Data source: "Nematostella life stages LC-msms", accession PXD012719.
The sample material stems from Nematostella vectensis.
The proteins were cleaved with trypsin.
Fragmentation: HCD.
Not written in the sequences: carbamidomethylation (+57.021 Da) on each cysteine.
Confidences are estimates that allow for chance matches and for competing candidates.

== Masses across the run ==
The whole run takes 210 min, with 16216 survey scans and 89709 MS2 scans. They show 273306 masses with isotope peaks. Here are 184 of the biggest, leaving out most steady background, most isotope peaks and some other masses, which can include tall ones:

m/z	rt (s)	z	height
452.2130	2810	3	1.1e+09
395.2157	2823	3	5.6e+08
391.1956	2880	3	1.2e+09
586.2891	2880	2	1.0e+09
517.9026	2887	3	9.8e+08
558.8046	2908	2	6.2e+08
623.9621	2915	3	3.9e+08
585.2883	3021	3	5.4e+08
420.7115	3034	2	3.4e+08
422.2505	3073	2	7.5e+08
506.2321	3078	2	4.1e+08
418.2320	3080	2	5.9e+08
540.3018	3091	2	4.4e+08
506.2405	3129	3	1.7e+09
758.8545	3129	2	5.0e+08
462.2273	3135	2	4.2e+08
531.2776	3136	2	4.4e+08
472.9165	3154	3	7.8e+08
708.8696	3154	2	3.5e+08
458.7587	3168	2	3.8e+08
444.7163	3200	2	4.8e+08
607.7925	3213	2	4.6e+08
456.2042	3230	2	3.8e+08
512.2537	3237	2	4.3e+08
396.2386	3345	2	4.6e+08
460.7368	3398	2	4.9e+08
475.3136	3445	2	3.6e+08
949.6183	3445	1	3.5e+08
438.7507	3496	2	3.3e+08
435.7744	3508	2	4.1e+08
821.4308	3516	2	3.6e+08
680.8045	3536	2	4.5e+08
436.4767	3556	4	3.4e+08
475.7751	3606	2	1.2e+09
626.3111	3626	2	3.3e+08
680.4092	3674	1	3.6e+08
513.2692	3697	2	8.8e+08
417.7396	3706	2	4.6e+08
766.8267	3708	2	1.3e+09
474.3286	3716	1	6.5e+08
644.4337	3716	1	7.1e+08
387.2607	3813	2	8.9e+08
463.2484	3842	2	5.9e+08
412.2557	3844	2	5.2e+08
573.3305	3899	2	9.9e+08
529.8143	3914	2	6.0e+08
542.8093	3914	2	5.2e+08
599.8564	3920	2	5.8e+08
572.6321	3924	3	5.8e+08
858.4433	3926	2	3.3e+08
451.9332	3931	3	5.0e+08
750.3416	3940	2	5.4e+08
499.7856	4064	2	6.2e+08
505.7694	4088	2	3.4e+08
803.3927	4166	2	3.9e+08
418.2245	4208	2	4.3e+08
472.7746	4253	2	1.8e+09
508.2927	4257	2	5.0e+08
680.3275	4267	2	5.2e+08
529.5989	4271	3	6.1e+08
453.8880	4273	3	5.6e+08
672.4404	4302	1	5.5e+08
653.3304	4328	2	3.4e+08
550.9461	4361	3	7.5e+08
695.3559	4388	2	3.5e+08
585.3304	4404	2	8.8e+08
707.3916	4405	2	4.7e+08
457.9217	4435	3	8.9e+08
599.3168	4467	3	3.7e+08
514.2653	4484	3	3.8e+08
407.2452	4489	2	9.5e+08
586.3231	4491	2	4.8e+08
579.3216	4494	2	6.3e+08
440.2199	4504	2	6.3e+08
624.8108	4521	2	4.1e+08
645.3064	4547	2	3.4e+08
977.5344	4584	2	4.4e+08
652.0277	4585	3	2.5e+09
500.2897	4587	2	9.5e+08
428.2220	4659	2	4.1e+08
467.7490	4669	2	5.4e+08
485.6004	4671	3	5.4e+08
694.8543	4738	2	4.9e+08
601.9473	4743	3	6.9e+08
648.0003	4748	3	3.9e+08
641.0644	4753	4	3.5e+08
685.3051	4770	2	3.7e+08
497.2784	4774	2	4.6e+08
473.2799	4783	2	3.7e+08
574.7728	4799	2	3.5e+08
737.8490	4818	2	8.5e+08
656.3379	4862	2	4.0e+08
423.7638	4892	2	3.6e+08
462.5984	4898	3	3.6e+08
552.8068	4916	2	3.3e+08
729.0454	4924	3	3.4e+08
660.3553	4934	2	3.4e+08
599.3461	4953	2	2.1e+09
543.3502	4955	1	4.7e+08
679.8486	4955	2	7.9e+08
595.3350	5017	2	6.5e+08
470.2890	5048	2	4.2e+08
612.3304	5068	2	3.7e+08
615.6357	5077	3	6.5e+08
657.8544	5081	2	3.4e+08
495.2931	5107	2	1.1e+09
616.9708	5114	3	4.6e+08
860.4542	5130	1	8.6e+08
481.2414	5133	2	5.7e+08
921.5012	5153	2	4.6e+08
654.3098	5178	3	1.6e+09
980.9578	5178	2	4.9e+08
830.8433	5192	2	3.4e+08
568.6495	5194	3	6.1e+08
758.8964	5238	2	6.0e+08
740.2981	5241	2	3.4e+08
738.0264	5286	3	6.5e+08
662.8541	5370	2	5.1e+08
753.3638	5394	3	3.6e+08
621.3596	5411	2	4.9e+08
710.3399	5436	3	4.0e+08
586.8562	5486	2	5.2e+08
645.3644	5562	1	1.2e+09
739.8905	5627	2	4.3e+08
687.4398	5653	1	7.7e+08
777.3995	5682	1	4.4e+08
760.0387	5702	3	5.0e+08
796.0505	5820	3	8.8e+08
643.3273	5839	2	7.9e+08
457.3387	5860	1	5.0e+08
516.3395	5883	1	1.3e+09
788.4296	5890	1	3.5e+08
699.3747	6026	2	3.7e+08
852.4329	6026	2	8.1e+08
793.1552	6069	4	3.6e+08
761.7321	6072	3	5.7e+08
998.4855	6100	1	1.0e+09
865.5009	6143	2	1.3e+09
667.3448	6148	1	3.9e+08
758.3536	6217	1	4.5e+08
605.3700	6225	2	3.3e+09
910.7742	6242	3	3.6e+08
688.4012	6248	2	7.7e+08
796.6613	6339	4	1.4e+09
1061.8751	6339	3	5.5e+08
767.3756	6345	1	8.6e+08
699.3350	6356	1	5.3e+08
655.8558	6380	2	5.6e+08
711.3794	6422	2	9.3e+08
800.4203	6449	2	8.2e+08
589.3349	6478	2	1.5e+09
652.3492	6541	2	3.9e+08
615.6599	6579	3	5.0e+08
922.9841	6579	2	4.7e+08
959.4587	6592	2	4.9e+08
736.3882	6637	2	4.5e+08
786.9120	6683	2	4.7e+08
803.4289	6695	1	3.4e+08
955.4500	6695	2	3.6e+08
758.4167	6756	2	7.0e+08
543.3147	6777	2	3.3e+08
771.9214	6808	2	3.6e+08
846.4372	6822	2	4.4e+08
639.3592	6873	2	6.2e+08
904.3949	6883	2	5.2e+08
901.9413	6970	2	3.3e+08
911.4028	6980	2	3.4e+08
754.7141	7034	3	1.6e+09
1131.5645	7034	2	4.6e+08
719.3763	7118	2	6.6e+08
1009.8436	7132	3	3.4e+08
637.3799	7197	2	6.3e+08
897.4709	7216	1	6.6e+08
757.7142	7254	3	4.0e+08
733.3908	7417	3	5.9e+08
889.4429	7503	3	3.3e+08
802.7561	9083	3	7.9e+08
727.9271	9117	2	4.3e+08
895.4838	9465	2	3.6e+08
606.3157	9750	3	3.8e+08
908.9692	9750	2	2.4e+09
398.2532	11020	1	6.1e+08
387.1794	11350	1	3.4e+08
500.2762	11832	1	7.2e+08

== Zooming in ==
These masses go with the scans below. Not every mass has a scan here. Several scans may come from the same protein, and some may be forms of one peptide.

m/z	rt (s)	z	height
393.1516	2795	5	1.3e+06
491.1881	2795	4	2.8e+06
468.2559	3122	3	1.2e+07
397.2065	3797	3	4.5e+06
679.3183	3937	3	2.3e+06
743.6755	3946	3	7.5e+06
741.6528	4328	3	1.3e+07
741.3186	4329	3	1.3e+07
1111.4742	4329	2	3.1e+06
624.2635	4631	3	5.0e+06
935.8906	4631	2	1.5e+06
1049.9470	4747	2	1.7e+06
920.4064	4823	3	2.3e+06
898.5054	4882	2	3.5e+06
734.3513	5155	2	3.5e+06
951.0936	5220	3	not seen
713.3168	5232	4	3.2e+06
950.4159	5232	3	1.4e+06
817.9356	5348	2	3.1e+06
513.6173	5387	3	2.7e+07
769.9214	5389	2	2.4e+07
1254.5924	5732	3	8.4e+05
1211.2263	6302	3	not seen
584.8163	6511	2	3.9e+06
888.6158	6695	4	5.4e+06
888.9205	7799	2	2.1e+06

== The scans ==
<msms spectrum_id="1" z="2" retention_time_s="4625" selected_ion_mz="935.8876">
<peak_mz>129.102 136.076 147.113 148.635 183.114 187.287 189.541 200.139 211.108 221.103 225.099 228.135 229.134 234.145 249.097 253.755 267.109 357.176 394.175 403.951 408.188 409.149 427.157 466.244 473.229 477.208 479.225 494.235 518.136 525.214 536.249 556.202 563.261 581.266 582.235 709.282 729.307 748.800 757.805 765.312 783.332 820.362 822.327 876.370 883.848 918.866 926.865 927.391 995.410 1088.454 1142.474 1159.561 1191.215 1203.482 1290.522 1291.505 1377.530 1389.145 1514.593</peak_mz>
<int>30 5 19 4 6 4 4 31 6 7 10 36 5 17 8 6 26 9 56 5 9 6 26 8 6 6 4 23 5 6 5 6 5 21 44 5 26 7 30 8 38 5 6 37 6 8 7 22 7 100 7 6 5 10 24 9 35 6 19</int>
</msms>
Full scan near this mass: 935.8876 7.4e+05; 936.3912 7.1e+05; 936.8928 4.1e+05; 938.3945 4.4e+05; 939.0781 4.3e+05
Peptide call: NLEHSSDPDFFGMCSK
Conf.: near certain, 99%
Alternative assignments: none found
Peak annotations: y_1 at 147.11, y_2 at 234.15, y_3 at 394.18, y_4 at 525.21, y_5 at 582.24, y_6 at 729.31, y_7 at 876.37, y_9 at 1088.45, y_10 at 1203.48, y_11 at 1290.52, y_12 at 1377.53, y_13 at 1514.59, y_13²⁺ at 757.81, y_14²⁺ at 822.33, b_2 at 228.14, b_3 at 357.18, b_4 at 494.24, b_5 at 581.27, b_7 at 783.33, b_9 at 995.41, b_10 at 1142.47, y_1-H2O at 129.10, y_13-H2O²⁺ at 748.80, b_2-NH3 at 211.11, b_4-NH3 at 477.21, b_5-H2O at 563.26, b_7-H2O at 765.31, a_2 at 200.14, a_4 at 466.24, internal HS at 225.10, internal EH-H2O at 249.10, internal EH at 267.11, internal HSSD at 427.16

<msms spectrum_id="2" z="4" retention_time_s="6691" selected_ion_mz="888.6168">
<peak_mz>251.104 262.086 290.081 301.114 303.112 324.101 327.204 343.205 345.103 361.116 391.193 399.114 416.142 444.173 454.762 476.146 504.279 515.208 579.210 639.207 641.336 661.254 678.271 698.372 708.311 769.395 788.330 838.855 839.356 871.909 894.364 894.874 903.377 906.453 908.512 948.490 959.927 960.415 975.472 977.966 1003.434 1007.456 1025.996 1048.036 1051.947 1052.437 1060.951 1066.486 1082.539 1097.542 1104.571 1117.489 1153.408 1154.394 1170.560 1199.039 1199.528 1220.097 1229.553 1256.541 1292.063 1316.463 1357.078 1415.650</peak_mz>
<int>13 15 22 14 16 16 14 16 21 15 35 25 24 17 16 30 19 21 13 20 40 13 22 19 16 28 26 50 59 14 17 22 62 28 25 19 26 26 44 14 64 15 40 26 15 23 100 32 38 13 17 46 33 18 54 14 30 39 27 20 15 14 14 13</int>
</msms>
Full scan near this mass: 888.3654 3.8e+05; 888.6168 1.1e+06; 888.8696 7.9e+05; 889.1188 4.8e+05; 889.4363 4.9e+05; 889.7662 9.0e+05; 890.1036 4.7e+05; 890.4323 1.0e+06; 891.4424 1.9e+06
Peptide call: VDNDAYCEADYLDSLETCWYCHQHITDR at M+2
Conf.: near certain, 99%
Alternative assignments: none found
Peak annotations: y_3 at 391.19, y_4 at 504.28, y_5 at 641.34, y_6 at 769.40, y_7 at 906.45, y_8 at 1066.49, y_9 at 1229.55, y_10²⁺ at 708.31, y_11²⁺ at 788.33, y_12²⁺ at 838.86, y_13²⁺ at 903.38, y_14²⁺ at 959.93, y_15²⁺ at 1003.43, y_16²⁺ at 1060.95, y_17²⁺ at 1117.49, y_18²⁺ at 1199.04, y_19²⁺ at 1256.54, y_20²⁺ at 1292.06, b_4 at 444.17, b_5 at 515.21, b_6 at 678.27, b_10 at 1153.41, b_11 at 1316.46, y_13-H2O²⁺ at 894.36, y_13-NH3²⁺ at 894.87, y_16-H2O²⁺ at 1051.95, y_16-NH3²⁺ at 1052.44, b_6-NH3 at 661.25, internal TC at 262.09, internal CE at 290.08, internal NDA at 301.11, internal YC at 324.10, internal DND at 345.10, internal CEA at 361.12, internal DNDA at 416.14, internal CEAD at 476.15, y_12²⁺ isotope at 839.36

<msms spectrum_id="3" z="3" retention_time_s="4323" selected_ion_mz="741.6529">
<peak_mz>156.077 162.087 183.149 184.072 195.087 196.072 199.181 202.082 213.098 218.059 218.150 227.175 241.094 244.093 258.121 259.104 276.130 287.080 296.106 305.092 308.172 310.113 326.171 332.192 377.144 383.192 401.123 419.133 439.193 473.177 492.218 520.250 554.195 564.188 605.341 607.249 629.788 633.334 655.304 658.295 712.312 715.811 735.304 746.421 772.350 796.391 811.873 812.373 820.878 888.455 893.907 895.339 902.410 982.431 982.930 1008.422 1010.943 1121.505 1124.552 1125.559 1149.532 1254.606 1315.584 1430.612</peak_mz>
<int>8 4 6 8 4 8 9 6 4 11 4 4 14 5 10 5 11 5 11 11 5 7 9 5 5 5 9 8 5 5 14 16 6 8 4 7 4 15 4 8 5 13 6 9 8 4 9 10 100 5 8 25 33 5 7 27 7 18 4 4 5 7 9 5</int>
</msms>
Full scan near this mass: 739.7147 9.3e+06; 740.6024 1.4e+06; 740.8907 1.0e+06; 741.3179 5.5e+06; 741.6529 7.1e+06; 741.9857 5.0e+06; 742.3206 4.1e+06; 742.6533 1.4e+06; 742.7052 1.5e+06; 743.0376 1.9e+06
Peptide call: GGSGCYPLDGHLLCQDCNAK at M+1
Conf.: near certain, 99%
Alternative assignments: none found
Peak annotations: y_2 at 218.15, y_3 at 332.19, y_4 at 492.22, y_5 at 607.25, y_6 at 735.30, y_7 at 895.34, y_8 at 1008.42, y_9 at 1121.51, y_10²⁺ at 629.79, y_11 at 1315.58, y_11²⁺ at 658.30, y_12 at 1430.61, y_12²⁺ at 715.81, y_13²⁺ at 772.35, y_14²⁺ at 820.88, y_15²⁺ at 902.41, y_16²⁺ at 982.43, y_17²⁺ at 1010.94, b_3 at 202.08, b_4 at 259.10, b_5 at 419.13, y_14-H2O²⁺ at 811.87, y_14-NH3²⁺ at 812.37, b_3-H2O at 184.07, b_4-H2O at 241.09, b_5-H2O at 401.12, b_6-H2O at 564.19, b_13-H2O²⁺ at 655.30, internal GH at 195.09, internal LL-CO at 199.18, internal GC at 218.06, internal LL at 227.18, internal QD at 244.09, internal SGC-H2O at 287.08, internal SGC at 305.09, internal GHL at 308.17, internal DGH at 310.11, internal PLD at 326.17, internal PLDG at 383.19, internal PLDGH at 520.25, internal PLDGHL at 633.33, y_16²⁺ isotope at 982.93

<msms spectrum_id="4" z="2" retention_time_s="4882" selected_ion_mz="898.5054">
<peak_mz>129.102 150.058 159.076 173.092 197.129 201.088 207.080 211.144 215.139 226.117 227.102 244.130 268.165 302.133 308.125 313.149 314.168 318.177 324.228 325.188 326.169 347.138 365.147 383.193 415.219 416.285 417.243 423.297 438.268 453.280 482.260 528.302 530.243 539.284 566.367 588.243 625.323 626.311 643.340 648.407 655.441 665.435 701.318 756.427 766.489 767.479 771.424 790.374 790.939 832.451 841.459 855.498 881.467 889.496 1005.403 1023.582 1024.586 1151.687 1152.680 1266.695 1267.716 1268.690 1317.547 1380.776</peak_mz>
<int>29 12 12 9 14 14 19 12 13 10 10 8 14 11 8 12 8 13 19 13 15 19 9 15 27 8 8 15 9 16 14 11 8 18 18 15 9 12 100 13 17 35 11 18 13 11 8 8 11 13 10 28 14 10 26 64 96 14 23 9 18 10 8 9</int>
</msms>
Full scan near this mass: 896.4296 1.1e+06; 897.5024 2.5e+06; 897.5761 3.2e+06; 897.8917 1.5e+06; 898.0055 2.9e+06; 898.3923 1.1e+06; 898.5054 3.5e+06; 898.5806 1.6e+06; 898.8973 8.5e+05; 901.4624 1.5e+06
Peptide call: LTAELDKPPRPLTTEL at M+2
Conf.: very likely, 85%
Alternative assignments: none found
Peak annotations: y_9 at 1023.58, y_10 at 1151.69, y_11 at 1266.70, b_2 at 215.14, b_4 at 415.22, b_5 at 528.30, b_7 at 771.42, y_15-NH3²⁺ at 832.45, b_2-H2O at 197.13, b_3-H2O at 268.17, b_6-H2O at 625.32, internal TAE at 302.13, y_9 isotope at 1024.59, y_10 isotope at 1152.68

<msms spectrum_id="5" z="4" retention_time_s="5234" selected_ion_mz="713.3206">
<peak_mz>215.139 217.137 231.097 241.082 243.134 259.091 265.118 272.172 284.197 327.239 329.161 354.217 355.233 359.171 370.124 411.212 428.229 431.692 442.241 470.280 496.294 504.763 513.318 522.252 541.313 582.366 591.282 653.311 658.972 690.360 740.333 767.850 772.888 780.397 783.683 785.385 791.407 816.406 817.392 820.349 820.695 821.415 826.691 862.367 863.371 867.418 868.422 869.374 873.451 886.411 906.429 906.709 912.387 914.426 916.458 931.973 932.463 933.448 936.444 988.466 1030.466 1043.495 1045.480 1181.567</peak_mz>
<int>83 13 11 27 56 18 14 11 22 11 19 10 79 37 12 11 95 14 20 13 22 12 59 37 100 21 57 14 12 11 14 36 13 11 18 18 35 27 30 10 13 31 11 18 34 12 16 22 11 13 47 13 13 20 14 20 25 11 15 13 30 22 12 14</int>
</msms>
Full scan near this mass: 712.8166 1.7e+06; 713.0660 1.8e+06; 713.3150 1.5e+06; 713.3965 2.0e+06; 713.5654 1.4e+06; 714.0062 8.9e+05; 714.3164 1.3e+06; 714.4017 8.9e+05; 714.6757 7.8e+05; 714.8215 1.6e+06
Peptide call: LEEEEEDFGHVGGDVYHDTSTMVRP at M+2
Conf.: near certain, 99%
Alternative assignments: none found
Peak annotations: y_2 at 272.17, y_6 at 690.36, y_7 at 791.41, y_8 at 906.43, y_9 at 1043.50, y_9²⁺ at 522.25, y_11²⁺ at 653.31, y_14²⁺ at 767.85, y_15²⁺ at 817.39, y_17²⁺ at 914.43, y_18³⁺ at 658.97, y_19²⁺ at 1045.48, y_20³⁺ at 740.33, y_23³⁺ at 869.37, y_24³⁺ at 912.39, b_2 at 243.13, y_3-NH3 at 354.22, a_2 at 215.14

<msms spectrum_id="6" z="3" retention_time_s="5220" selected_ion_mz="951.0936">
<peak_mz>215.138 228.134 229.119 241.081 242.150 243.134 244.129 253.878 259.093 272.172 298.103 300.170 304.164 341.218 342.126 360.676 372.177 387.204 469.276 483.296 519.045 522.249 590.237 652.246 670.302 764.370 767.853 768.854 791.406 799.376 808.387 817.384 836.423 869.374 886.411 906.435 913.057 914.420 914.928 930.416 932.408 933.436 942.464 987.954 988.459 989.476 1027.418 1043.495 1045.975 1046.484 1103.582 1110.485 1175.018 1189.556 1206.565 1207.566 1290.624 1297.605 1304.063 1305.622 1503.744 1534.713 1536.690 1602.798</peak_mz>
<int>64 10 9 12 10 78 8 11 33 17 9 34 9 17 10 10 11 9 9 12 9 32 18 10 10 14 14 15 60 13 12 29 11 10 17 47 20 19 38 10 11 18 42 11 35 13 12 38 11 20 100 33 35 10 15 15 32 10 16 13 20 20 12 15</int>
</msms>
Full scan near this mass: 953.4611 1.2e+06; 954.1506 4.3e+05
Peptide call: LEEEEEDFGHVGGDVYHDTSTMVRP at M+3
Conf.: very likely, 90%
Alternative assignments: none found
Peak annotations: y_2 at 272.17, y_7 at 791.41, y_8 at 906.44, y_9 at 1043.50, y_9²⁺ at 522.25, y_10 at 1206.57, y_11 at 1305.62, y_14 at 1534.71, y_14²⁺ at 767.85, y_15²⁺ at 817.38, y_17²⁺ at 914.42, y_18²⁺ at 987.95, y_23³⁺ at 869.37, b_2 at 243.13, b_3 at 372.18, y_7-H2O²⁺ at 387.20, y_15-H2O²⁺ at 808.39, a_2 at 215.14, y_17²⁺ isotope at 914.93, y_18²⁺ isotope at 988.46, y_10 isotope at 1207.57

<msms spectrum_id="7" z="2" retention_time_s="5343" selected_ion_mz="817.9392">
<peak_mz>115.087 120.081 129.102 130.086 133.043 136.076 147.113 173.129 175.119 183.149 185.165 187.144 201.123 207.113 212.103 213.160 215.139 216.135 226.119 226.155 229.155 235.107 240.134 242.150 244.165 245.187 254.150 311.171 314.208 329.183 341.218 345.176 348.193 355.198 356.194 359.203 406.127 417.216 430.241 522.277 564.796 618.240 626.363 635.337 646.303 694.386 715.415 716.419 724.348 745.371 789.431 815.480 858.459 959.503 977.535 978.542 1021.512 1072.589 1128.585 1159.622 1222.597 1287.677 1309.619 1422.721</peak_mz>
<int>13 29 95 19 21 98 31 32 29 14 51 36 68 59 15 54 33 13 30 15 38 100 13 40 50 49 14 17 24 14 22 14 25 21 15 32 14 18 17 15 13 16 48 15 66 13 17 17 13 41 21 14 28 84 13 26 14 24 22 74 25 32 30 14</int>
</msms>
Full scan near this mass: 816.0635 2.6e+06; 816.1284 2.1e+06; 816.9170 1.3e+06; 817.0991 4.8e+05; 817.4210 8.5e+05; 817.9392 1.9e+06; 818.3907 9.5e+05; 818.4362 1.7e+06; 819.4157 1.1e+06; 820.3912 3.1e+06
Peptide call: AYIQSITLVGTDEPK
Conf.: near certain, 99%
Alternative assignments: none found
Peak annotations: y_1 at 147.11, y_2 at 244.17, y_6 at 646.30, y_7 at 745.37, y_8 at 858.46, y_9 at 959.50, y_10 at 1072.59, y_11 at 1159.62, y_12 at 1287.68, b_2 at 235.11, b_3 at 348.19, y_1-H2O at 129.10, y_1-NH3 at 130.09, y_2-H2O at 226.16, y_3-H2O at 355.20, y_12-H2O²⁺ at 635.34, a_2 at 207.11, internal IQS-H2O at 311.17, internal TLV at 314.21, internal IQS at 329.18, immonium Y at 136.08

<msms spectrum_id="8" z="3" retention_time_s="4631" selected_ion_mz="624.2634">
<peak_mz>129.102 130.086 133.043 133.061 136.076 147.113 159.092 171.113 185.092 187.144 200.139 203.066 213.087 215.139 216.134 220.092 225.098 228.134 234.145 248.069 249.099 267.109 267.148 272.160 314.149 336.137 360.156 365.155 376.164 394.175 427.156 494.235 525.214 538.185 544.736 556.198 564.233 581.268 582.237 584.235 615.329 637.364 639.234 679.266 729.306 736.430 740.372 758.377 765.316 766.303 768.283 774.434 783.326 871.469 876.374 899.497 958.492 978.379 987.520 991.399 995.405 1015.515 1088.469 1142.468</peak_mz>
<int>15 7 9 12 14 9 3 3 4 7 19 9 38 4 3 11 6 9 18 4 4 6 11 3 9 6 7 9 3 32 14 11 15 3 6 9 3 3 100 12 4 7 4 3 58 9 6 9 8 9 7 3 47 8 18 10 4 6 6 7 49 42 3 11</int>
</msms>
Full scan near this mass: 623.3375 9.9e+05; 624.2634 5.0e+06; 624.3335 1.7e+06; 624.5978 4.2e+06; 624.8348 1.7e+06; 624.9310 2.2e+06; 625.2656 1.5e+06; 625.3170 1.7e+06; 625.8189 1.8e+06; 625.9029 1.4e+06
Same neutral mass as scan 1, in a different charge state and at about the same time. Recurring here: scan 1's b_10, y_1, y_2, y_3, y_4, y_5, y_6 and y_7.
Peptide call: NLEHSSDPDFFGMCSK
Conf.: near certain, 99%
Alternative assignments: none found
Peak annotations: y_1 at 147.11, y_2 at 234.15, y_3 at 394.18, y_4 at 525.21, y_5 at 582.24, y_6 at 729.31, y_6²⁺ at 365.16, y_7 at 876.37, y_8 at 991.40, b_2 at 228.13, b_4 at 494.24, b_5 at 581.27, b_7 at 783.33, b_9 at 995.41, b_10 at 1142.47, y_1-H2O at 129.10, y_1-NH3 at 130.09, y_2-H2O at 216.13, y_3-H2O at 376.16, b_7-H2O at 765.32, b_7-NH3 at 766.30, b_9-NH3 at 978.38, a_2 at 200.14, internal DP-CO at 185.09, internal SD at 203.07, internal DP at 213.09, internal HS at 225.10, internal CS at 248.07, internal EH-H2O at 249.10, internal EH at 267.11, internal FGM at 336.14, internal PDF at 360.16, internal HSSD at 427.16, immonium C(cam) at 133.04

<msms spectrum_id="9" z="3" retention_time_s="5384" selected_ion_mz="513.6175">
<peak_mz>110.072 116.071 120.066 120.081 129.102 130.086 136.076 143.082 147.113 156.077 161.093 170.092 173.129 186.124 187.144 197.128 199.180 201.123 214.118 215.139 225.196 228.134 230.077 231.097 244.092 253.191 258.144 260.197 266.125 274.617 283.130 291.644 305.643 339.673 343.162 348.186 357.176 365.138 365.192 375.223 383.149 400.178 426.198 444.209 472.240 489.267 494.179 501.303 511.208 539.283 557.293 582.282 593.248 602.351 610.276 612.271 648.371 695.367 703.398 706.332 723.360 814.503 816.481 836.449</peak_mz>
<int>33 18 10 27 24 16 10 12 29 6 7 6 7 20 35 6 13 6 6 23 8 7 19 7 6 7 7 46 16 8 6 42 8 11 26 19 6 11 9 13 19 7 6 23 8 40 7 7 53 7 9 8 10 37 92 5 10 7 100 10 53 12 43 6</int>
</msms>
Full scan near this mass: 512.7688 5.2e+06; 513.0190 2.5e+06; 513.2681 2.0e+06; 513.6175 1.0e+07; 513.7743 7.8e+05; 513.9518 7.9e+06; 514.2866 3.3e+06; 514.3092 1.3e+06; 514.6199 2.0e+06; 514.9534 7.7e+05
Peptide call: NMHQVLITLNDLK
Conf.: near certain, 99%
Alternative assignments: none found
Peak annotations: y_1 at 147.11, y_2 at 260.20, y_3 at 375.22, y_4 at 489.27, y_5 at 602.35, y_6 at 703.40, y_7 at 816.48, b_3 at 383.15, b_4 at 511.21, b_5 at 610.28, b_5²⁺ at 305.64, b_6 at 723.36, b_7 at 836.45, y_1-H2O at 129.10, y_1-NH3 at 130.09, y_4-NH3 at 472.24, b_3-H2O at 365.14, b_4-NH3 at 494.18, b_5-NH3 at 593.25, b_6-NH3 at 706.33, a_5 at 582.28, a_6 at 695.37, internal IT-CO at 187.14, internal IT-H2O at 197.13, internal IT at 215.14, internal QV at 228.13, internal ND at 230.08, internal HQ at 266.13, internal LND at 343.16, internal HQV at 365.19, internal TLND at 444.21, immonium H at 110.07

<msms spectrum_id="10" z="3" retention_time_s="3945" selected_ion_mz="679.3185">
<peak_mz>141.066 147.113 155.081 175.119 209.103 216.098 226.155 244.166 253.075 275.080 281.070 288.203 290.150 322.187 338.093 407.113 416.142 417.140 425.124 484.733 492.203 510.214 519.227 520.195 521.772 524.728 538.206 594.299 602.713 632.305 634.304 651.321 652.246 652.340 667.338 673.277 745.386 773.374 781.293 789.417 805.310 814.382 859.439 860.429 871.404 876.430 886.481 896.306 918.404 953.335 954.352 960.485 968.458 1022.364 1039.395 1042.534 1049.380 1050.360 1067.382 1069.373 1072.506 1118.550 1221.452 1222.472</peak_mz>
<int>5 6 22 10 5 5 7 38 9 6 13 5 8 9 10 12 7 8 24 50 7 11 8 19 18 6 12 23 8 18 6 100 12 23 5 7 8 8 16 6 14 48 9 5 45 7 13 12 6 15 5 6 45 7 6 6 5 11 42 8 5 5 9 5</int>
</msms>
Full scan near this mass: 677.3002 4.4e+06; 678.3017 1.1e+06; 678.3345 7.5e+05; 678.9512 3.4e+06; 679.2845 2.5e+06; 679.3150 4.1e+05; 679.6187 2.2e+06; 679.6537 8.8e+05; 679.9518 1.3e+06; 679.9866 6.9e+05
Peptide call: ADCTKNDIGTTNLLCDPK
Conf.: very likely, 90%
Alternative assignments: none found
Peak annotations: y_1 at 147.11, y_2 at 244.17, y_4 at 519.23, y_5 at 632.31, y_6 at 745.39, y_7 at 859.44, y_8 at 960.49, y_10 at 1118.55, b_7 at 805.31, b_8 at 918.40, y_2-H2O at 226.16

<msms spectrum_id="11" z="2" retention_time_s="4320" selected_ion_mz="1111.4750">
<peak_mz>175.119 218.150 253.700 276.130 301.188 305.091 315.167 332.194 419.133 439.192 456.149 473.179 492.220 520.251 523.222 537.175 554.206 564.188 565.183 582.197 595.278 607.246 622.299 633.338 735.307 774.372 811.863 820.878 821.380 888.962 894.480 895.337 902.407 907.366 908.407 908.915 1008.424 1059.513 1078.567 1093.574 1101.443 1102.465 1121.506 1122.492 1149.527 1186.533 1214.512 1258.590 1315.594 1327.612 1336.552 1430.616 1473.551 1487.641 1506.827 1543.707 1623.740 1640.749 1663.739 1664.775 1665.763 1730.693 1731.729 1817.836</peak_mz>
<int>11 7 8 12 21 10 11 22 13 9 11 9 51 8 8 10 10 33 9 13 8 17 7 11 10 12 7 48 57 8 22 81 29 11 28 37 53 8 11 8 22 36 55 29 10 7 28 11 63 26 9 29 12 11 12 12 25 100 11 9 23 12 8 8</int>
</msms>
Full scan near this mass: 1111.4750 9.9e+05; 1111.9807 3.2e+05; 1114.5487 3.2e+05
Peptide call: GGSGCYPLDGHLLCQDCNAK
Conf.: near certain, 99%
Alternative assignments: none found
Peak annotations: y_2 at 218.15, y_3 at 332.19, y_4 at 492.22, y_5 at 607.25, y_6 at 735.31, y_7 at 895.34, y_8 at 1008.42, y_9 at 1121.51, y_11 at 1315.59, y_12 at 1430.62, y_13 at 1543.71, y_14 at 1640.75, y_14²⁺ at 820.88, y_15²⁺ at 902.41, b_5 at 419.13, b_6 at 582.20, b_9 at 907.37, b_11 at 1101.44, b_12 at 1214.51, b_13 at 1327.61, b_14 at 1487.64, y_3-NH3 at 315.17, y_14-NH3 at 1623.74, y_14-H2O²⁺ at 811.86, b_6-H2O at 564.19, a_6 at 554.21, a_12 at 1186.53, p-H2O²⁺ at 1102.47, internal SGC at 305.09, internal PLDGH at 520.25, internal PLDGHL at 633.34, y_14²⁺ isotope at 821.38

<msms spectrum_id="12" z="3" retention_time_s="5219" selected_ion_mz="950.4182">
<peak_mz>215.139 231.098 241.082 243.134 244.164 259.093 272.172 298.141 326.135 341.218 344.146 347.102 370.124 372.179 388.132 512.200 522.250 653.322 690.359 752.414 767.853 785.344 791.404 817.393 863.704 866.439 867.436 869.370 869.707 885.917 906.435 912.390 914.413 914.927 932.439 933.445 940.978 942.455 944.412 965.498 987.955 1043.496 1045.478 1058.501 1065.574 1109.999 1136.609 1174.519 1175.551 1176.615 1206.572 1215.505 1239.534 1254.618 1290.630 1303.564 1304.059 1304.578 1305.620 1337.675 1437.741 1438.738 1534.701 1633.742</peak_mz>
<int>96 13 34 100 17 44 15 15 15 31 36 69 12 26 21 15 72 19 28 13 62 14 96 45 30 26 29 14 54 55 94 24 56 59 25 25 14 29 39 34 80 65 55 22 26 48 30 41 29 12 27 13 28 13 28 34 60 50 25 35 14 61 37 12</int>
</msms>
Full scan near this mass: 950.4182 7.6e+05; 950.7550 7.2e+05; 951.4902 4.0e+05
Peptide call: LEEEEEDFGHVGGDVYHDTSTMVRP at M+1
Conf.: near certain, 99%
Alternative assignments: none found
Peak annotations: y_2 at 272.17, y_6 at 690.36, y_7 at 791.40, y_8 at 906.44, y_9 at 1043.50, y_9²⁺ at 522.25, y_10 at 1206.57, y_11 at 1305.62, y_11²⁺ at 653.32, y_14 at 1534.70, y_14²⁺ at 767.85, y_15 at 1633.74, y_15²⁺ at 817.39, y_16²⁺ at 885.92, y_17²⁺ at 914.41, y_18²⁺ at 987.96, y_19²⁺ at 1045.48, y_20²⁺ at 1110.00, y_21²⁺ at 1174.52, y_23²⁺ at 1303.56, y_24³⁺ at 912.39, b_2 at 243.13, b_3 at 372.18, a_2 at 215.14, p-NH3³⁺ at 944.41, internal EE-CO at 231.10, internal EE-H2O at 241.08, internal EE at 259.09, y_23²⁺ isotope at 1304.06

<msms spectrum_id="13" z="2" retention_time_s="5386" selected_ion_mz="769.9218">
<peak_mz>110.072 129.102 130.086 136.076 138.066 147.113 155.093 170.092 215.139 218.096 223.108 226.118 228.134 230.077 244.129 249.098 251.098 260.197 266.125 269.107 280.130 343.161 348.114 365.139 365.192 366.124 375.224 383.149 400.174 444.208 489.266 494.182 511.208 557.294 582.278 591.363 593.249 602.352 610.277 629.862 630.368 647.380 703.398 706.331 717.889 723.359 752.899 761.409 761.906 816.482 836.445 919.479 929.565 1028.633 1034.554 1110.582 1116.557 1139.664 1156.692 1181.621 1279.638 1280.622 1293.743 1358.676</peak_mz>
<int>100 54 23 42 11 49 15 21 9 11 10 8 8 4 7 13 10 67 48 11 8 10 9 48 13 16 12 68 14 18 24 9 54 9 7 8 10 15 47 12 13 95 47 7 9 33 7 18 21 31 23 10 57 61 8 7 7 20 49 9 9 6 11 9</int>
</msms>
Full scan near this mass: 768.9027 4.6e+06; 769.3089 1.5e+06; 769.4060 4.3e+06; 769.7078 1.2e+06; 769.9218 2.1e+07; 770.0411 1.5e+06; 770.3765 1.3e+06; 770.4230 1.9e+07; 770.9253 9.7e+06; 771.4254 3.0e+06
Same neutral mass as scan 9, at another charge and at about the same time. Shared peaks include that scan's b_7, y_1, y_2, y_3, y_4, y_5, y_6 and y_7.
Peptide call: NMHQVLITLNDLK
Conf.: near certain, 99%
Alternative assignments: none found
Peak annotations: y_1 at 147.11, y_2 at 260.20, y_3 at 375.22, y_4 at 489.27, y_5 at 602.35, y_6 at 703.40, y_7 at 816.48, y_8 at 929.57, y_9 at 1028.63, y_10 at 1156.69, y_11 at 1293.74, y_11²⁺ at 647.38, b_3 at 383.15, b_4 at 511.21, b_5 at 610.28, b_6 at 723.36, b_7 at 836.45, b_11 at 1279.64, y_1-H2O at 129.10, y_1-NH3 at 130.09, y_10-NH3 at 1139.66, b_3-H2O at 365.14, b_3-NH3 at 366.12, b_4-NH3 at 494.18, b_5-NH3 at 593.25, b_6-NH3 at 706.33, b_8-H2O at 919.48, a_2 at 218.10, a_5 at 582.28, p-NH3²⁺ at 761.41, internal IT at 215.14, internal QV at 228.13, internal ND at 230.08, internal HQ at 266.13, internal MH at 269.11, internal LND at 343.16, internal HQV at 365.19, internal TLND at 444.21, immonium H at 110.07, p-NH3²⁺ isotope at 761.91

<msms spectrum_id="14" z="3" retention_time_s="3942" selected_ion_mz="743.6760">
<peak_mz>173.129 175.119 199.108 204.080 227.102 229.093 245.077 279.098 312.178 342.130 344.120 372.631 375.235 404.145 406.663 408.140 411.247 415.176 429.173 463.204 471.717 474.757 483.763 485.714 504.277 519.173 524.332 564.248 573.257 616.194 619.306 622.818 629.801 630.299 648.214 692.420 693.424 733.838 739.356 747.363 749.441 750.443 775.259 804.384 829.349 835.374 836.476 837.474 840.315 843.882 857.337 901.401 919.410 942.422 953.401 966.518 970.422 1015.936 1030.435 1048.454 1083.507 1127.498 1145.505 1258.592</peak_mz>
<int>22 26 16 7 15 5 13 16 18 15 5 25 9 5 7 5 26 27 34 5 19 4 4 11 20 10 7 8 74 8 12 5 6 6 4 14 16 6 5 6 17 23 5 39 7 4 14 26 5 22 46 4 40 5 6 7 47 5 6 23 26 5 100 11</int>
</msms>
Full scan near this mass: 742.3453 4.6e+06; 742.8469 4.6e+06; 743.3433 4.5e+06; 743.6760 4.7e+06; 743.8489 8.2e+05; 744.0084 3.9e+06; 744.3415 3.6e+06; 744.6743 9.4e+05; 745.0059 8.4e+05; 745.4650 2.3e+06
Peptide call: CASCHQLILPEDGQDETVR at M+1
Conf.: near certain, 99%
Alternative assignments: none found
Peak annotations: y_1 at 175.12, y_3 at 375.24, y_4 at 504.28, y_5 at 619.31, y_6 at 747.36, y_7 at 804.38, y_8 at 919.41, y_9 at 1048.45, y_10 at 1145.51, y_10²⁺ at 573.26, y_11 at 1258.59, y_11²⁺ at 629.80, b_5 at 616.19, b_6²⁺ at 372.63, b_7 at 857.34, b_7²⁺ at 429.17, b_8 at 970.42, b_8²⁺ at 485.71, b_9 at 1083.51, y_8-H2O at 901.40, y_9-H2O at 1030.44, y_10-H2O at 1127.50, y_10-H2O²⁺ at 564.25, b_7-NH3 at 840.32, b_8-NH3 at 953.40, a_2 at 204.08, a_7 at 829.35, a_8 at 942.42, internal PE-CO at 199.11, internal PE at 227.10, internal ED at 245.08, internal PED at 342.13, y_11²⁺ isotope at 630.30

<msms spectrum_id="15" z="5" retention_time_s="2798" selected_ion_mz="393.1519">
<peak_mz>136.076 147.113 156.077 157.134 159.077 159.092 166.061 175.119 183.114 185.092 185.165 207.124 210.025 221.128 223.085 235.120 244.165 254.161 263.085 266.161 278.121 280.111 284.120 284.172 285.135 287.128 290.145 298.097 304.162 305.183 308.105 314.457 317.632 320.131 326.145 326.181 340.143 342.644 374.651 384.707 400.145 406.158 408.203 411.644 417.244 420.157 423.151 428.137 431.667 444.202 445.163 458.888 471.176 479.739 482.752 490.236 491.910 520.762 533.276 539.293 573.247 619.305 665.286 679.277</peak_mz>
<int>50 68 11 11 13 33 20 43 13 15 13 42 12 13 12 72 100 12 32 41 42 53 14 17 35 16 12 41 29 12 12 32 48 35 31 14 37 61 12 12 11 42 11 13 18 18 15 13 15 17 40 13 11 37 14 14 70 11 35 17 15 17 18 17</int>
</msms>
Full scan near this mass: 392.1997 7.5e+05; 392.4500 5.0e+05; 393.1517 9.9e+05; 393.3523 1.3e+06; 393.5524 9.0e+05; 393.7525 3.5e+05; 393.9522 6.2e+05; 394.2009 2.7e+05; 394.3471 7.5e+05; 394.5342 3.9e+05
Peptide call: CFHPHCFNCEECHK
Conf.: near certain, 99%
Alternative assignments: none found
Peak annotations: y_1 at 147.11, y_2 at 284.17, y_3 at 444.20, y_4 at 573.25, y_4²⁺ at 287.13, y_6²⁺ at 431.67, b_2 at 308.11, b_3 at 445.16, b_3²⁺ at 223.09, b_5 at 679.28, b_5²⁺ at 340.14, b_6²⁺ at 420.16, y_2-H2O at 266.16, y_4-H2O²⁺ at 278.12, y_5-H2O²⁺ at 342.64, y_6-NH3²⁺ at 423.15, a_2 at 280.11

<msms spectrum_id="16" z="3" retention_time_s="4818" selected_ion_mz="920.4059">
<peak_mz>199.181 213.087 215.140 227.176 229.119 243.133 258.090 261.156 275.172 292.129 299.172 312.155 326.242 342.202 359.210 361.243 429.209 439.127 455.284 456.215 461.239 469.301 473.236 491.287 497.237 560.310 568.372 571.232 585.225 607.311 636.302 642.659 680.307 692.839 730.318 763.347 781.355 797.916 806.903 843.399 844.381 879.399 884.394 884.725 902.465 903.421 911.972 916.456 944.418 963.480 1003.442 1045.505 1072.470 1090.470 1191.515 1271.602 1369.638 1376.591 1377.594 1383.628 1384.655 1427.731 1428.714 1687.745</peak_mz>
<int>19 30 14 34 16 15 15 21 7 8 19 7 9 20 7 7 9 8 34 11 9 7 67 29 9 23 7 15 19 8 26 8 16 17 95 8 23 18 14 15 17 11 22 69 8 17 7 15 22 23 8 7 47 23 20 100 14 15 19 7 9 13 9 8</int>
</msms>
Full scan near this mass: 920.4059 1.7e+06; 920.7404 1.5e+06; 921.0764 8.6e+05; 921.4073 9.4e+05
Peptide call: KCDYLTYQPDVGQTSCLPCPDNK
Conf.: near certain, 99%
Alternative assignments: none found
Peak annotations: y_2 at 261.16, y_4 at 473.24, y_6 at 730.32, y_7 at 843.40, y_8 at 1003.44, y_9 at 1090.47, y_10 at 1191.52, y_12 at 1376.59, y_15 at 1687.75, y_15²⁺ at 844.38, b_5 at 680.31, b_6 at 781.36, b_7 at 944.42, b_8 at 1072.47, b_11 at 1383.63, b_6-H2O at 763.35, internal PDV at 312.16, internal CDY at 439.13, internal PDVGQ at 497.24, y_12 isotope at 1377.59

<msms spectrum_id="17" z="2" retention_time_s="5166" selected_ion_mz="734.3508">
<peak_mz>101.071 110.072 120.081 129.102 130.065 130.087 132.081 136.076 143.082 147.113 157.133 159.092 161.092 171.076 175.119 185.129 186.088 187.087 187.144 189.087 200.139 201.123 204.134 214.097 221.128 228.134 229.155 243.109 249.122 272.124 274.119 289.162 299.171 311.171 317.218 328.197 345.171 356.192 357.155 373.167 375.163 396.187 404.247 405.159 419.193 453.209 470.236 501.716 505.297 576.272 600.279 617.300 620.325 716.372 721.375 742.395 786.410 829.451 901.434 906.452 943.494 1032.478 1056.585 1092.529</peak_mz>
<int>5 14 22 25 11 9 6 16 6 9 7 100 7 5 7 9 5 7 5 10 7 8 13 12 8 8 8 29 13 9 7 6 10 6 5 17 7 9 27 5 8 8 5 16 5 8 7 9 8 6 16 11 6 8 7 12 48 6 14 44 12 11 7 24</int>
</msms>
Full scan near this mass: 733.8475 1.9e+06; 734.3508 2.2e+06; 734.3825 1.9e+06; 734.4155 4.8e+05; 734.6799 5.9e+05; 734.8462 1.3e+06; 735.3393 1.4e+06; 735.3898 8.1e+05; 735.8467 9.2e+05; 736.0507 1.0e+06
Peptide call: TSWWGQTDTSLGK at M+1
Conf.: near certain, 99%
Alternative assignments: none found
Peak annotations: y_1 at 147.11, y_2 at 204.13, y_3 at 317.22, y_4 at 404.25, y_5 at 505.30, y_6 at 620.33, y_7 at 721.38, y_9 at 906.45, y_10 at 1092.53, b_2 at 189.09, b_3 at 375.16, y_1-H2O at 129.10, y_1-NH3 at 130.09, b_2-H2O at 171.08, b_3-H2O at 357.16, a_2 at 161.09, internal TDTS at 405.16, immonium Q at 101.07, immonium W at 159.09

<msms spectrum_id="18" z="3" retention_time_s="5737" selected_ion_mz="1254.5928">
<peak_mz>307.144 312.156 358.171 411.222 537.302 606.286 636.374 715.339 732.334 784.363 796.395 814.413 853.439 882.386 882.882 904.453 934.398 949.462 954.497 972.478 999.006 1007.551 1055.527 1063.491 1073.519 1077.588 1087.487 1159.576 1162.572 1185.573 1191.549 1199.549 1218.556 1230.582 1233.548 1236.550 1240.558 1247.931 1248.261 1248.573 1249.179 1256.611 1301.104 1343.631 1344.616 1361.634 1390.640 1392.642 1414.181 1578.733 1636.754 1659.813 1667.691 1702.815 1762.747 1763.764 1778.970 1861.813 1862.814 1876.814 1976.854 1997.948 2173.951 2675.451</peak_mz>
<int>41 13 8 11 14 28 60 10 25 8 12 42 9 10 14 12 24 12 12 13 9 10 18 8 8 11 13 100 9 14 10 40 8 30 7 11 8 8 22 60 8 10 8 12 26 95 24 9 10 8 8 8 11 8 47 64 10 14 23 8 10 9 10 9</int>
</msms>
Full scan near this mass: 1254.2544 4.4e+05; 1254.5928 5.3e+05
Peptide call: KNDCTLSDNSLLPKPVDVPCDCAPGTGLQGLECK at M+3
Conf.: very likely, 90%
Alternative assignments: none found
Peak annotations: y_2 at 307.14, y_5 at 606.29, y_8 at 904.45, y_11 at 1159.58, y_13 at 1390.64, y_16 at 1762.75, y_17 at 1861.81, y_18 at 1976.85, y_22²⁺ at 1199.55, b_3 at 358.17, b_6 at 732.33, b_8 at 934.40, b_11 at 1248.57, b_12 at 1361.63, b_17²⁺ at 949.46, b_18²⁺ at 999.01, b_12-H2O at 1343.63, b_12-NH3 at 1344.62, p-NH3³⁺ at 1247.93, internal PVD at 312.16, internal PVDV at 411.22, internal PKPVD at 537.30, internal PKPVDV at 636.37, p-NH3³⁺ isotope at 1248.26, y_16 isotope at 1763.76, y_17 isotope at 1862.81

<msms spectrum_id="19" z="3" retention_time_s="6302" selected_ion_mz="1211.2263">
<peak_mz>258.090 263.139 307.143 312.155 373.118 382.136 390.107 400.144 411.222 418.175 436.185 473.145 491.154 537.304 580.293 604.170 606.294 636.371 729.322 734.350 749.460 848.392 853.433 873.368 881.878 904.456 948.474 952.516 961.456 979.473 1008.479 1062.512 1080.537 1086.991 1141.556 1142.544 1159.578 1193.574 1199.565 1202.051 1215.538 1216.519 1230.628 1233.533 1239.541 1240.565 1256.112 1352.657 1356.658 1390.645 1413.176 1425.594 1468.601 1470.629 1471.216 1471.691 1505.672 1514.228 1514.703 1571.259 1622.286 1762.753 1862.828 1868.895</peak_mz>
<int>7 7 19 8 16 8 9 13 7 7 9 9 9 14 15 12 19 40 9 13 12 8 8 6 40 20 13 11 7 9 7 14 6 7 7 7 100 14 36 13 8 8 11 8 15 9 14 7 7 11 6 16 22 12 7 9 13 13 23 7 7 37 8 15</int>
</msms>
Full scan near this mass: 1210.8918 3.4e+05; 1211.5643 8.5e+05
Peptide call: NDCTLSDNSLLPKPVDVPCDCAPGTGLQGLECK at M+1
Conf.: near certain, 99%
Alternative assignments: none found
Peak annotations: y_2 at 307.14, y_3 at 436.19, y_5 at 606.29, y_6 at 734.35, y_8 at 904.46, y_10 at 1062.51, y_11 at 1159.58, y_11²⁺ at 580.29, y_12 at 1230.63, y_13 at 1390.65, y_14 at 1505.67, y_16 at 1762.75, y_16²⁺ at 881.88, y_20²⁺ at 1086.99, y_22²⁺ at 1199.57, y_23²⁺ at 1256.11, y_26²⁺ at 1413.18, y_28²⁺ at 1514.23, b_3 at 390.11, b_4 at 491.15, b_11 at 1233.53, b_17 at 1868.90, y_3-H2O at 418.18, y_11-H2O at 1141.56, y_11-NH3 at 1142.54, y_16-NH3²⁺ at 873.37, b_4-H2O at 473.15, b_11-H2O at 1215.54, b_11-NH3 at 1216.52, internal PC at 258.09, internal PVD at 312.16, internal PCD at 373.12, internal PVDV at 411.22, internal PKPVD at 537.30, internal PKPVDV at 636.37

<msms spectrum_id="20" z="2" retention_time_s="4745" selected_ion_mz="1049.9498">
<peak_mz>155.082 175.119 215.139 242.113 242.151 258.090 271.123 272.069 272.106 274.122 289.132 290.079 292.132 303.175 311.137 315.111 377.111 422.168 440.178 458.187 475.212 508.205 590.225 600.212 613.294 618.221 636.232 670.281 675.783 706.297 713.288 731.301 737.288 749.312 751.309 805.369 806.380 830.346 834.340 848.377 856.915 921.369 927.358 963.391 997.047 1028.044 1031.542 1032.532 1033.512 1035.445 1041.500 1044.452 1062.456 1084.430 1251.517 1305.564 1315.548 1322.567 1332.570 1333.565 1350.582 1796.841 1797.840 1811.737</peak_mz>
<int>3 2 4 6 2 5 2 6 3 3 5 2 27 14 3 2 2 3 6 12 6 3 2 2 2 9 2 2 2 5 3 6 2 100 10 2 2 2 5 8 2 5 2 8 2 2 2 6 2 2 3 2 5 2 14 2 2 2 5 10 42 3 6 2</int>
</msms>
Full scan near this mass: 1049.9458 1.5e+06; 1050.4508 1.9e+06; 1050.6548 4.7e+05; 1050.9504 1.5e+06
Peptide call: CKPCPSGTFTDVPGSSECL
Conf.: very likely, 90%
Alternative assignments: none found
Peak annotations: y_2 at 292.13, y_4 at 508.21, y_7 at 749.31, y_8 at 848.38, y_9 at 963.39, b_2 at 289.13, b_9 at 1035.45, b_11 at 1251.52, b_12 at 1350.58, b_12²⁺ at 675.78, y_2-H2O at 274.12, y_7-H2O at 731.30, b_2-H2O at 271.12, b_2-NH3 at 272.11, b_6-NH3 at 713.29, b_12-H2O at 1332.57, b_12-NH3 at 1333.57, internal PG at 155.08, internal PSG at 242.11, internal PC at 258.09, internal EC-H2O at 272.07, internal EC at 290.08, internal SEC at 377.11, internal PGSSE at 458.19, internal PGSSEC at 618.22

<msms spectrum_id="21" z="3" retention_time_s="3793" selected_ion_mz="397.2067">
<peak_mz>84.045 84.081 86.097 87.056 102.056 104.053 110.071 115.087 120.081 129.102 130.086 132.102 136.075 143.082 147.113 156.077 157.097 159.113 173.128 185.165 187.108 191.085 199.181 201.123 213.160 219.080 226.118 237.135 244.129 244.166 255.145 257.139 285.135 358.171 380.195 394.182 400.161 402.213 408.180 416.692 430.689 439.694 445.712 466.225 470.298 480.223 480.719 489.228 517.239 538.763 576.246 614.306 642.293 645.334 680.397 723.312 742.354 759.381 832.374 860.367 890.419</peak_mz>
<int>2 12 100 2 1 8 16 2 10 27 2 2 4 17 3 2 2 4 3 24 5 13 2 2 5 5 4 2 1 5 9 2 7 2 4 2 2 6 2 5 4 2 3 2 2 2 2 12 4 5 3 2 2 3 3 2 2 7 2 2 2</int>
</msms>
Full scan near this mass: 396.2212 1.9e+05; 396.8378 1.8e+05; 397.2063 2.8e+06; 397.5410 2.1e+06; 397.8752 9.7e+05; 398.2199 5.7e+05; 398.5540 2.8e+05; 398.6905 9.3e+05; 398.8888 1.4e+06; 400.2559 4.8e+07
Peptide call: IVSMNKDFHV
Conf.: near certain, 99%
Alternative assignments: none found
Peak annotations: y_2 at 255.15, y_3 at 402.21, y_4 at 517.24, y_5 at 645.33, y_6 at 759.38, y_6²⁺ at 380.20, y_7 at 890.42, y_7²⁺ at 445.71, y_8²⁺ at 489.23, y_9²⁺ at 538.76, b_2 at 213.16, y_2-H2O at 237.14, y_6-NH3 at 742.35, y_8-H2O²⁺ at 480.22, y_8-NH3²⁺ at 480.72, a_2 at 185.17, internal VS-CO at 159.11, internal VS at 187.11, internal SM-CO at 191.09, internal SM at 219.08, internal KD at 244.13, internal FH-CO at 257.14, internal FH at 285.14, internal NKD at 358.17, internal DFH at 400.16, immonium K-NH3 at 84.08, immonium L/I at 86.10, immonium N at 87.06, immonium M at 104.05, immonium H at 110.07, immonium F at 120.08

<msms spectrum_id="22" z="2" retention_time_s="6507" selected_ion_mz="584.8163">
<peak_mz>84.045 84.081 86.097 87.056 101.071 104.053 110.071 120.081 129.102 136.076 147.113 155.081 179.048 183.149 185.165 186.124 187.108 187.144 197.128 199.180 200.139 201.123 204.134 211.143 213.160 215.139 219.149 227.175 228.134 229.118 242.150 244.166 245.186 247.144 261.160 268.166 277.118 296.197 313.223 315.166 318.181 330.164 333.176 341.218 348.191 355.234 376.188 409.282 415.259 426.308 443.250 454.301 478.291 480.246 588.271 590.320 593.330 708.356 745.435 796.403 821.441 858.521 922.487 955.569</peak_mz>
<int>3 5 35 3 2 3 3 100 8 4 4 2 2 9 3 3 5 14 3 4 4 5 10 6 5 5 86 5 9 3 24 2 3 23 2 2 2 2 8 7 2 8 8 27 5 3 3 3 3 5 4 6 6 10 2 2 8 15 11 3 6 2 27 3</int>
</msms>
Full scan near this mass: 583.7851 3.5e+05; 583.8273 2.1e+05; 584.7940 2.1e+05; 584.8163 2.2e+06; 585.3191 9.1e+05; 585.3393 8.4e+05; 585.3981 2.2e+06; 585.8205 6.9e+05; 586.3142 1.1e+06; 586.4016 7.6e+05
Peptide call: FVTIDLFEGK
Conf.: near certain, 99%
Alternative assignments: none found
Peak annotations: y_1 at 147.11, y_2 at 204.13, y_3 at 333.18, y_4 at 480.25, y_5 at 593.33, y_6 at 708.36, y_7 at 821.44, y_8 at 922.49, b_2 at 247.14, b_3 at 348.19, y_1-H2O at 129.10, y_2-H2O at 186.12, y_2-NH3 at 187.11, y_3-H2O at 315.17, a_2 at 219.15, internal TI-CO at 187.14, internal TI-H2O at 197.13, internal VT at 201.12, internal TI at 215.14, internal ID at 229.12, internal LF at 261.16, internal FE at 277.12, internal TID at 330.16, internal DLF at 376.19, internal TIDL at 443.25, immonium E-H2O at 84.05, immonium K-NH3 at 84.08, immonium L/I at 86.10, immonium F at 120.08

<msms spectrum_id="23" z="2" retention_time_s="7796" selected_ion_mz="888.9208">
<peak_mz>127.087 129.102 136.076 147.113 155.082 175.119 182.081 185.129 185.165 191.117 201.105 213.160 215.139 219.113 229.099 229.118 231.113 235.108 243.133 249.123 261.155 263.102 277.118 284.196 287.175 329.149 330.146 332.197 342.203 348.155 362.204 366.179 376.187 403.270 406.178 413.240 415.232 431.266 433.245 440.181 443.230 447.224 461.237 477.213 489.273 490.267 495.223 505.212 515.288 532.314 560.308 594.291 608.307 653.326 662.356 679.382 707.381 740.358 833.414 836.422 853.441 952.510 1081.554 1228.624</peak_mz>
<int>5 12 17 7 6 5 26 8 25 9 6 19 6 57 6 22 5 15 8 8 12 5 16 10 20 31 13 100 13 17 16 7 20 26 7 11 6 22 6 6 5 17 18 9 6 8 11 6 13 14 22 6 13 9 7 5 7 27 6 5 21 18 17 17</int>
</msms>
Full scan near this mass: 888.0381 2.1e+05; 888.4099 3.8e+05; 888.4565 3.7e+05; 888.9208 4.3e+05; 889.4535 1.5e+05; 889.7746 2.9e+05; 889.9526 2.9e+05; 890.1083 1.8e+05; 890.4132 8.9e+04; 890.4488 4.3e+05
Peptide call: DFGPMFEVLSYQTGGK at M+1
Conf.: near certain, 99%
Alternative assignments: none found
Peak annotations: y_1 at 147.11, y_3 at 261.16, y_4 at 362.20, y_5 at 490.27, y_6 at 653.33, y_7 at 740.36, y_8 at 853.44, y_9 at 952.51, y_10 at 1081.55, y_11 at 1228.62, b_2 at 263.10, y_1-H2O at 129.10, y_8-NH3 at 836.42, a_2 at 235.11, internal EVL at 342.20, internal FEV at 376.19, internal FEVL at 489.27, internal PMFE at 505.21, immonium Y at 136.08

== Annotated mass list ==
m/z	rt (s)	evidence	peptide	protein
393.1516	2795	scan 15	CFHPHCFNCEECHK	LIM zinc-binding domain-containing protein (A7S9J0)
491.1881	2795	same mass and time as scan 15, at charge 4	CFHPHCFNCEECHK	LIM zinc-binding domain-containing protein (A7S9J0)
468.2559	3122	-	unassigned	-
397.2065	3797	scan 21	IVSMNKDFHV	LIM zinc-binding domain-containing protein (A7S9J0)
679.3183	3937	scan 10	ADCTKNDIGTTNLLCDPK	MRH domain-containing protein (A7SFU0)
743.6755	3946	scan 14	CASCHQLILPEDGQDETVR at M+1	LIM zinc-binding domain-containing protein (A7S9J0)
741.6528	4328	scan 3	GGSGCYPLDGHLLCQDCNAK at M+1	LIM zinc-binding domain-containing protein (A7S9J0)
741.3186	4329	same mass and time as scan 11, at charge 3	GGSGCYPLDGHLLCQDCNAK	LIM zinc-binding domain-containing protein (A7S9J0)
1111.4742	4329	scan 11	GGSGCYPLDGHLLCQDCNAK	LIM zinc-binding domain-containing protein (A7S9J0)
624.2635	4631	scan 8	NLEHSSDPDFFGMCSK	LIM zinc-binding domain-containing protein (A7S9J0)
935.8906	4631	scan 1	NLEHSSDPDFFGMCSK	LIM zinc-binding domain-containing protein (A7S9J0)
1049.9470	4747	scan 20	CKPCPSGTFTDVPGSSECL	MRH domain-containing protein (A7SFU0)
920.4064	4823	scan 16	KCDYLTYQPDVGQTSCLPCPDNK	MRH domain-containing protein (A7SFU0)
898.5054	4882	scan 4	LTAELDKPPRPLTTEL at M+2	LIM zinc-binding domain-containing protein (A7S9J0)
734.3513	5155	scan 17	TSWWGQTDTSLGK at M+1	MRH domain-containing protein (A7SFU0)
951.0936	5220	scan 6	LEEEEEDFGHVGGDVYHDTSTMVRP at M+3	MRH domain-containing protein (A7SFU0)
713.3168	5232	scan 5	LEEEEEDFGHVGGDVYHDTSTMVRP at M+2	MRH domain-containing protein (A7SFU0)
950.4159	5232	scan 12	LEEEEEDFGHVGGDVYHDTSTMVRP at M+1	MRH domain-containing protein (A7SFU0)
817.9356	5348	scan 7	AYIQSITLVGTDEPK	MRH domain-containing protein (A7SFU0)
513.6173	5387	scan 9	NMHQVLITLNDLK	Apple domain-containing protein (A7SC13)
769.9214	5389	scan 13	NMHQVLITLNDLK	Apple domain-containing protein (A7SC13)
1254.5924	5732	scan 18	KNDCTLSDNSLLPKPVDVPCDCAPGTGLQGLECK at M+3	MRH domain-containing protein (A7SFU0)
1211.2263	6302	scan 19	NDCTLSDNSLLPKPVDVPCDCAPGTGLQGLECK at M+1	MRH domain-containing protein (A7SFU0)
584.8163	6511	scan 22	FVTIDLFEGK	Apple domain-containing protein (A7SC13)
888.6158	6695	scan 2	VDNDAYCEADYLDSLETCWYCHQHITDR at M+2	LIM zinc-binding domain-containing protein (A7S9J0)
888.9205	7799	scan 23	DFGPMFEVLSYQTGGK at M+1	MRH domain-containing protein (A7SFU0)

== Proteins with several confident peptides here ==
- Scans 1, 2, 3, 4, 8, 11, 14, 15 and 21: 7 peptides of LIM zinc-binding domain-containing protein (NEMVEDRAFT_v1g110149, A7S9J0). These scans cover residues 23-38, 79-106, 114-127, 156-184, 201-220 and 225-240 of its 240 residues.
- Scans 5, 6, 7, 10, 12, 16, 17, 18, 19, 20 and 23: 9 peptides of MRH domain-containing protein (NEMVEDRAFT_v1g244980, A7SFU0). These scans cover residues 25-42, 53-86, 247-261, 283-305, 631-649, 687-702, 758-770 and 951-975 of its 975 residues.
- Scans 9, 13 and 22: 2 peptides of Apple domain-containing protein (NEMVEDRAFT_v1g244226, A7SC13). These scans cover residues 693-715 of its 721 residues.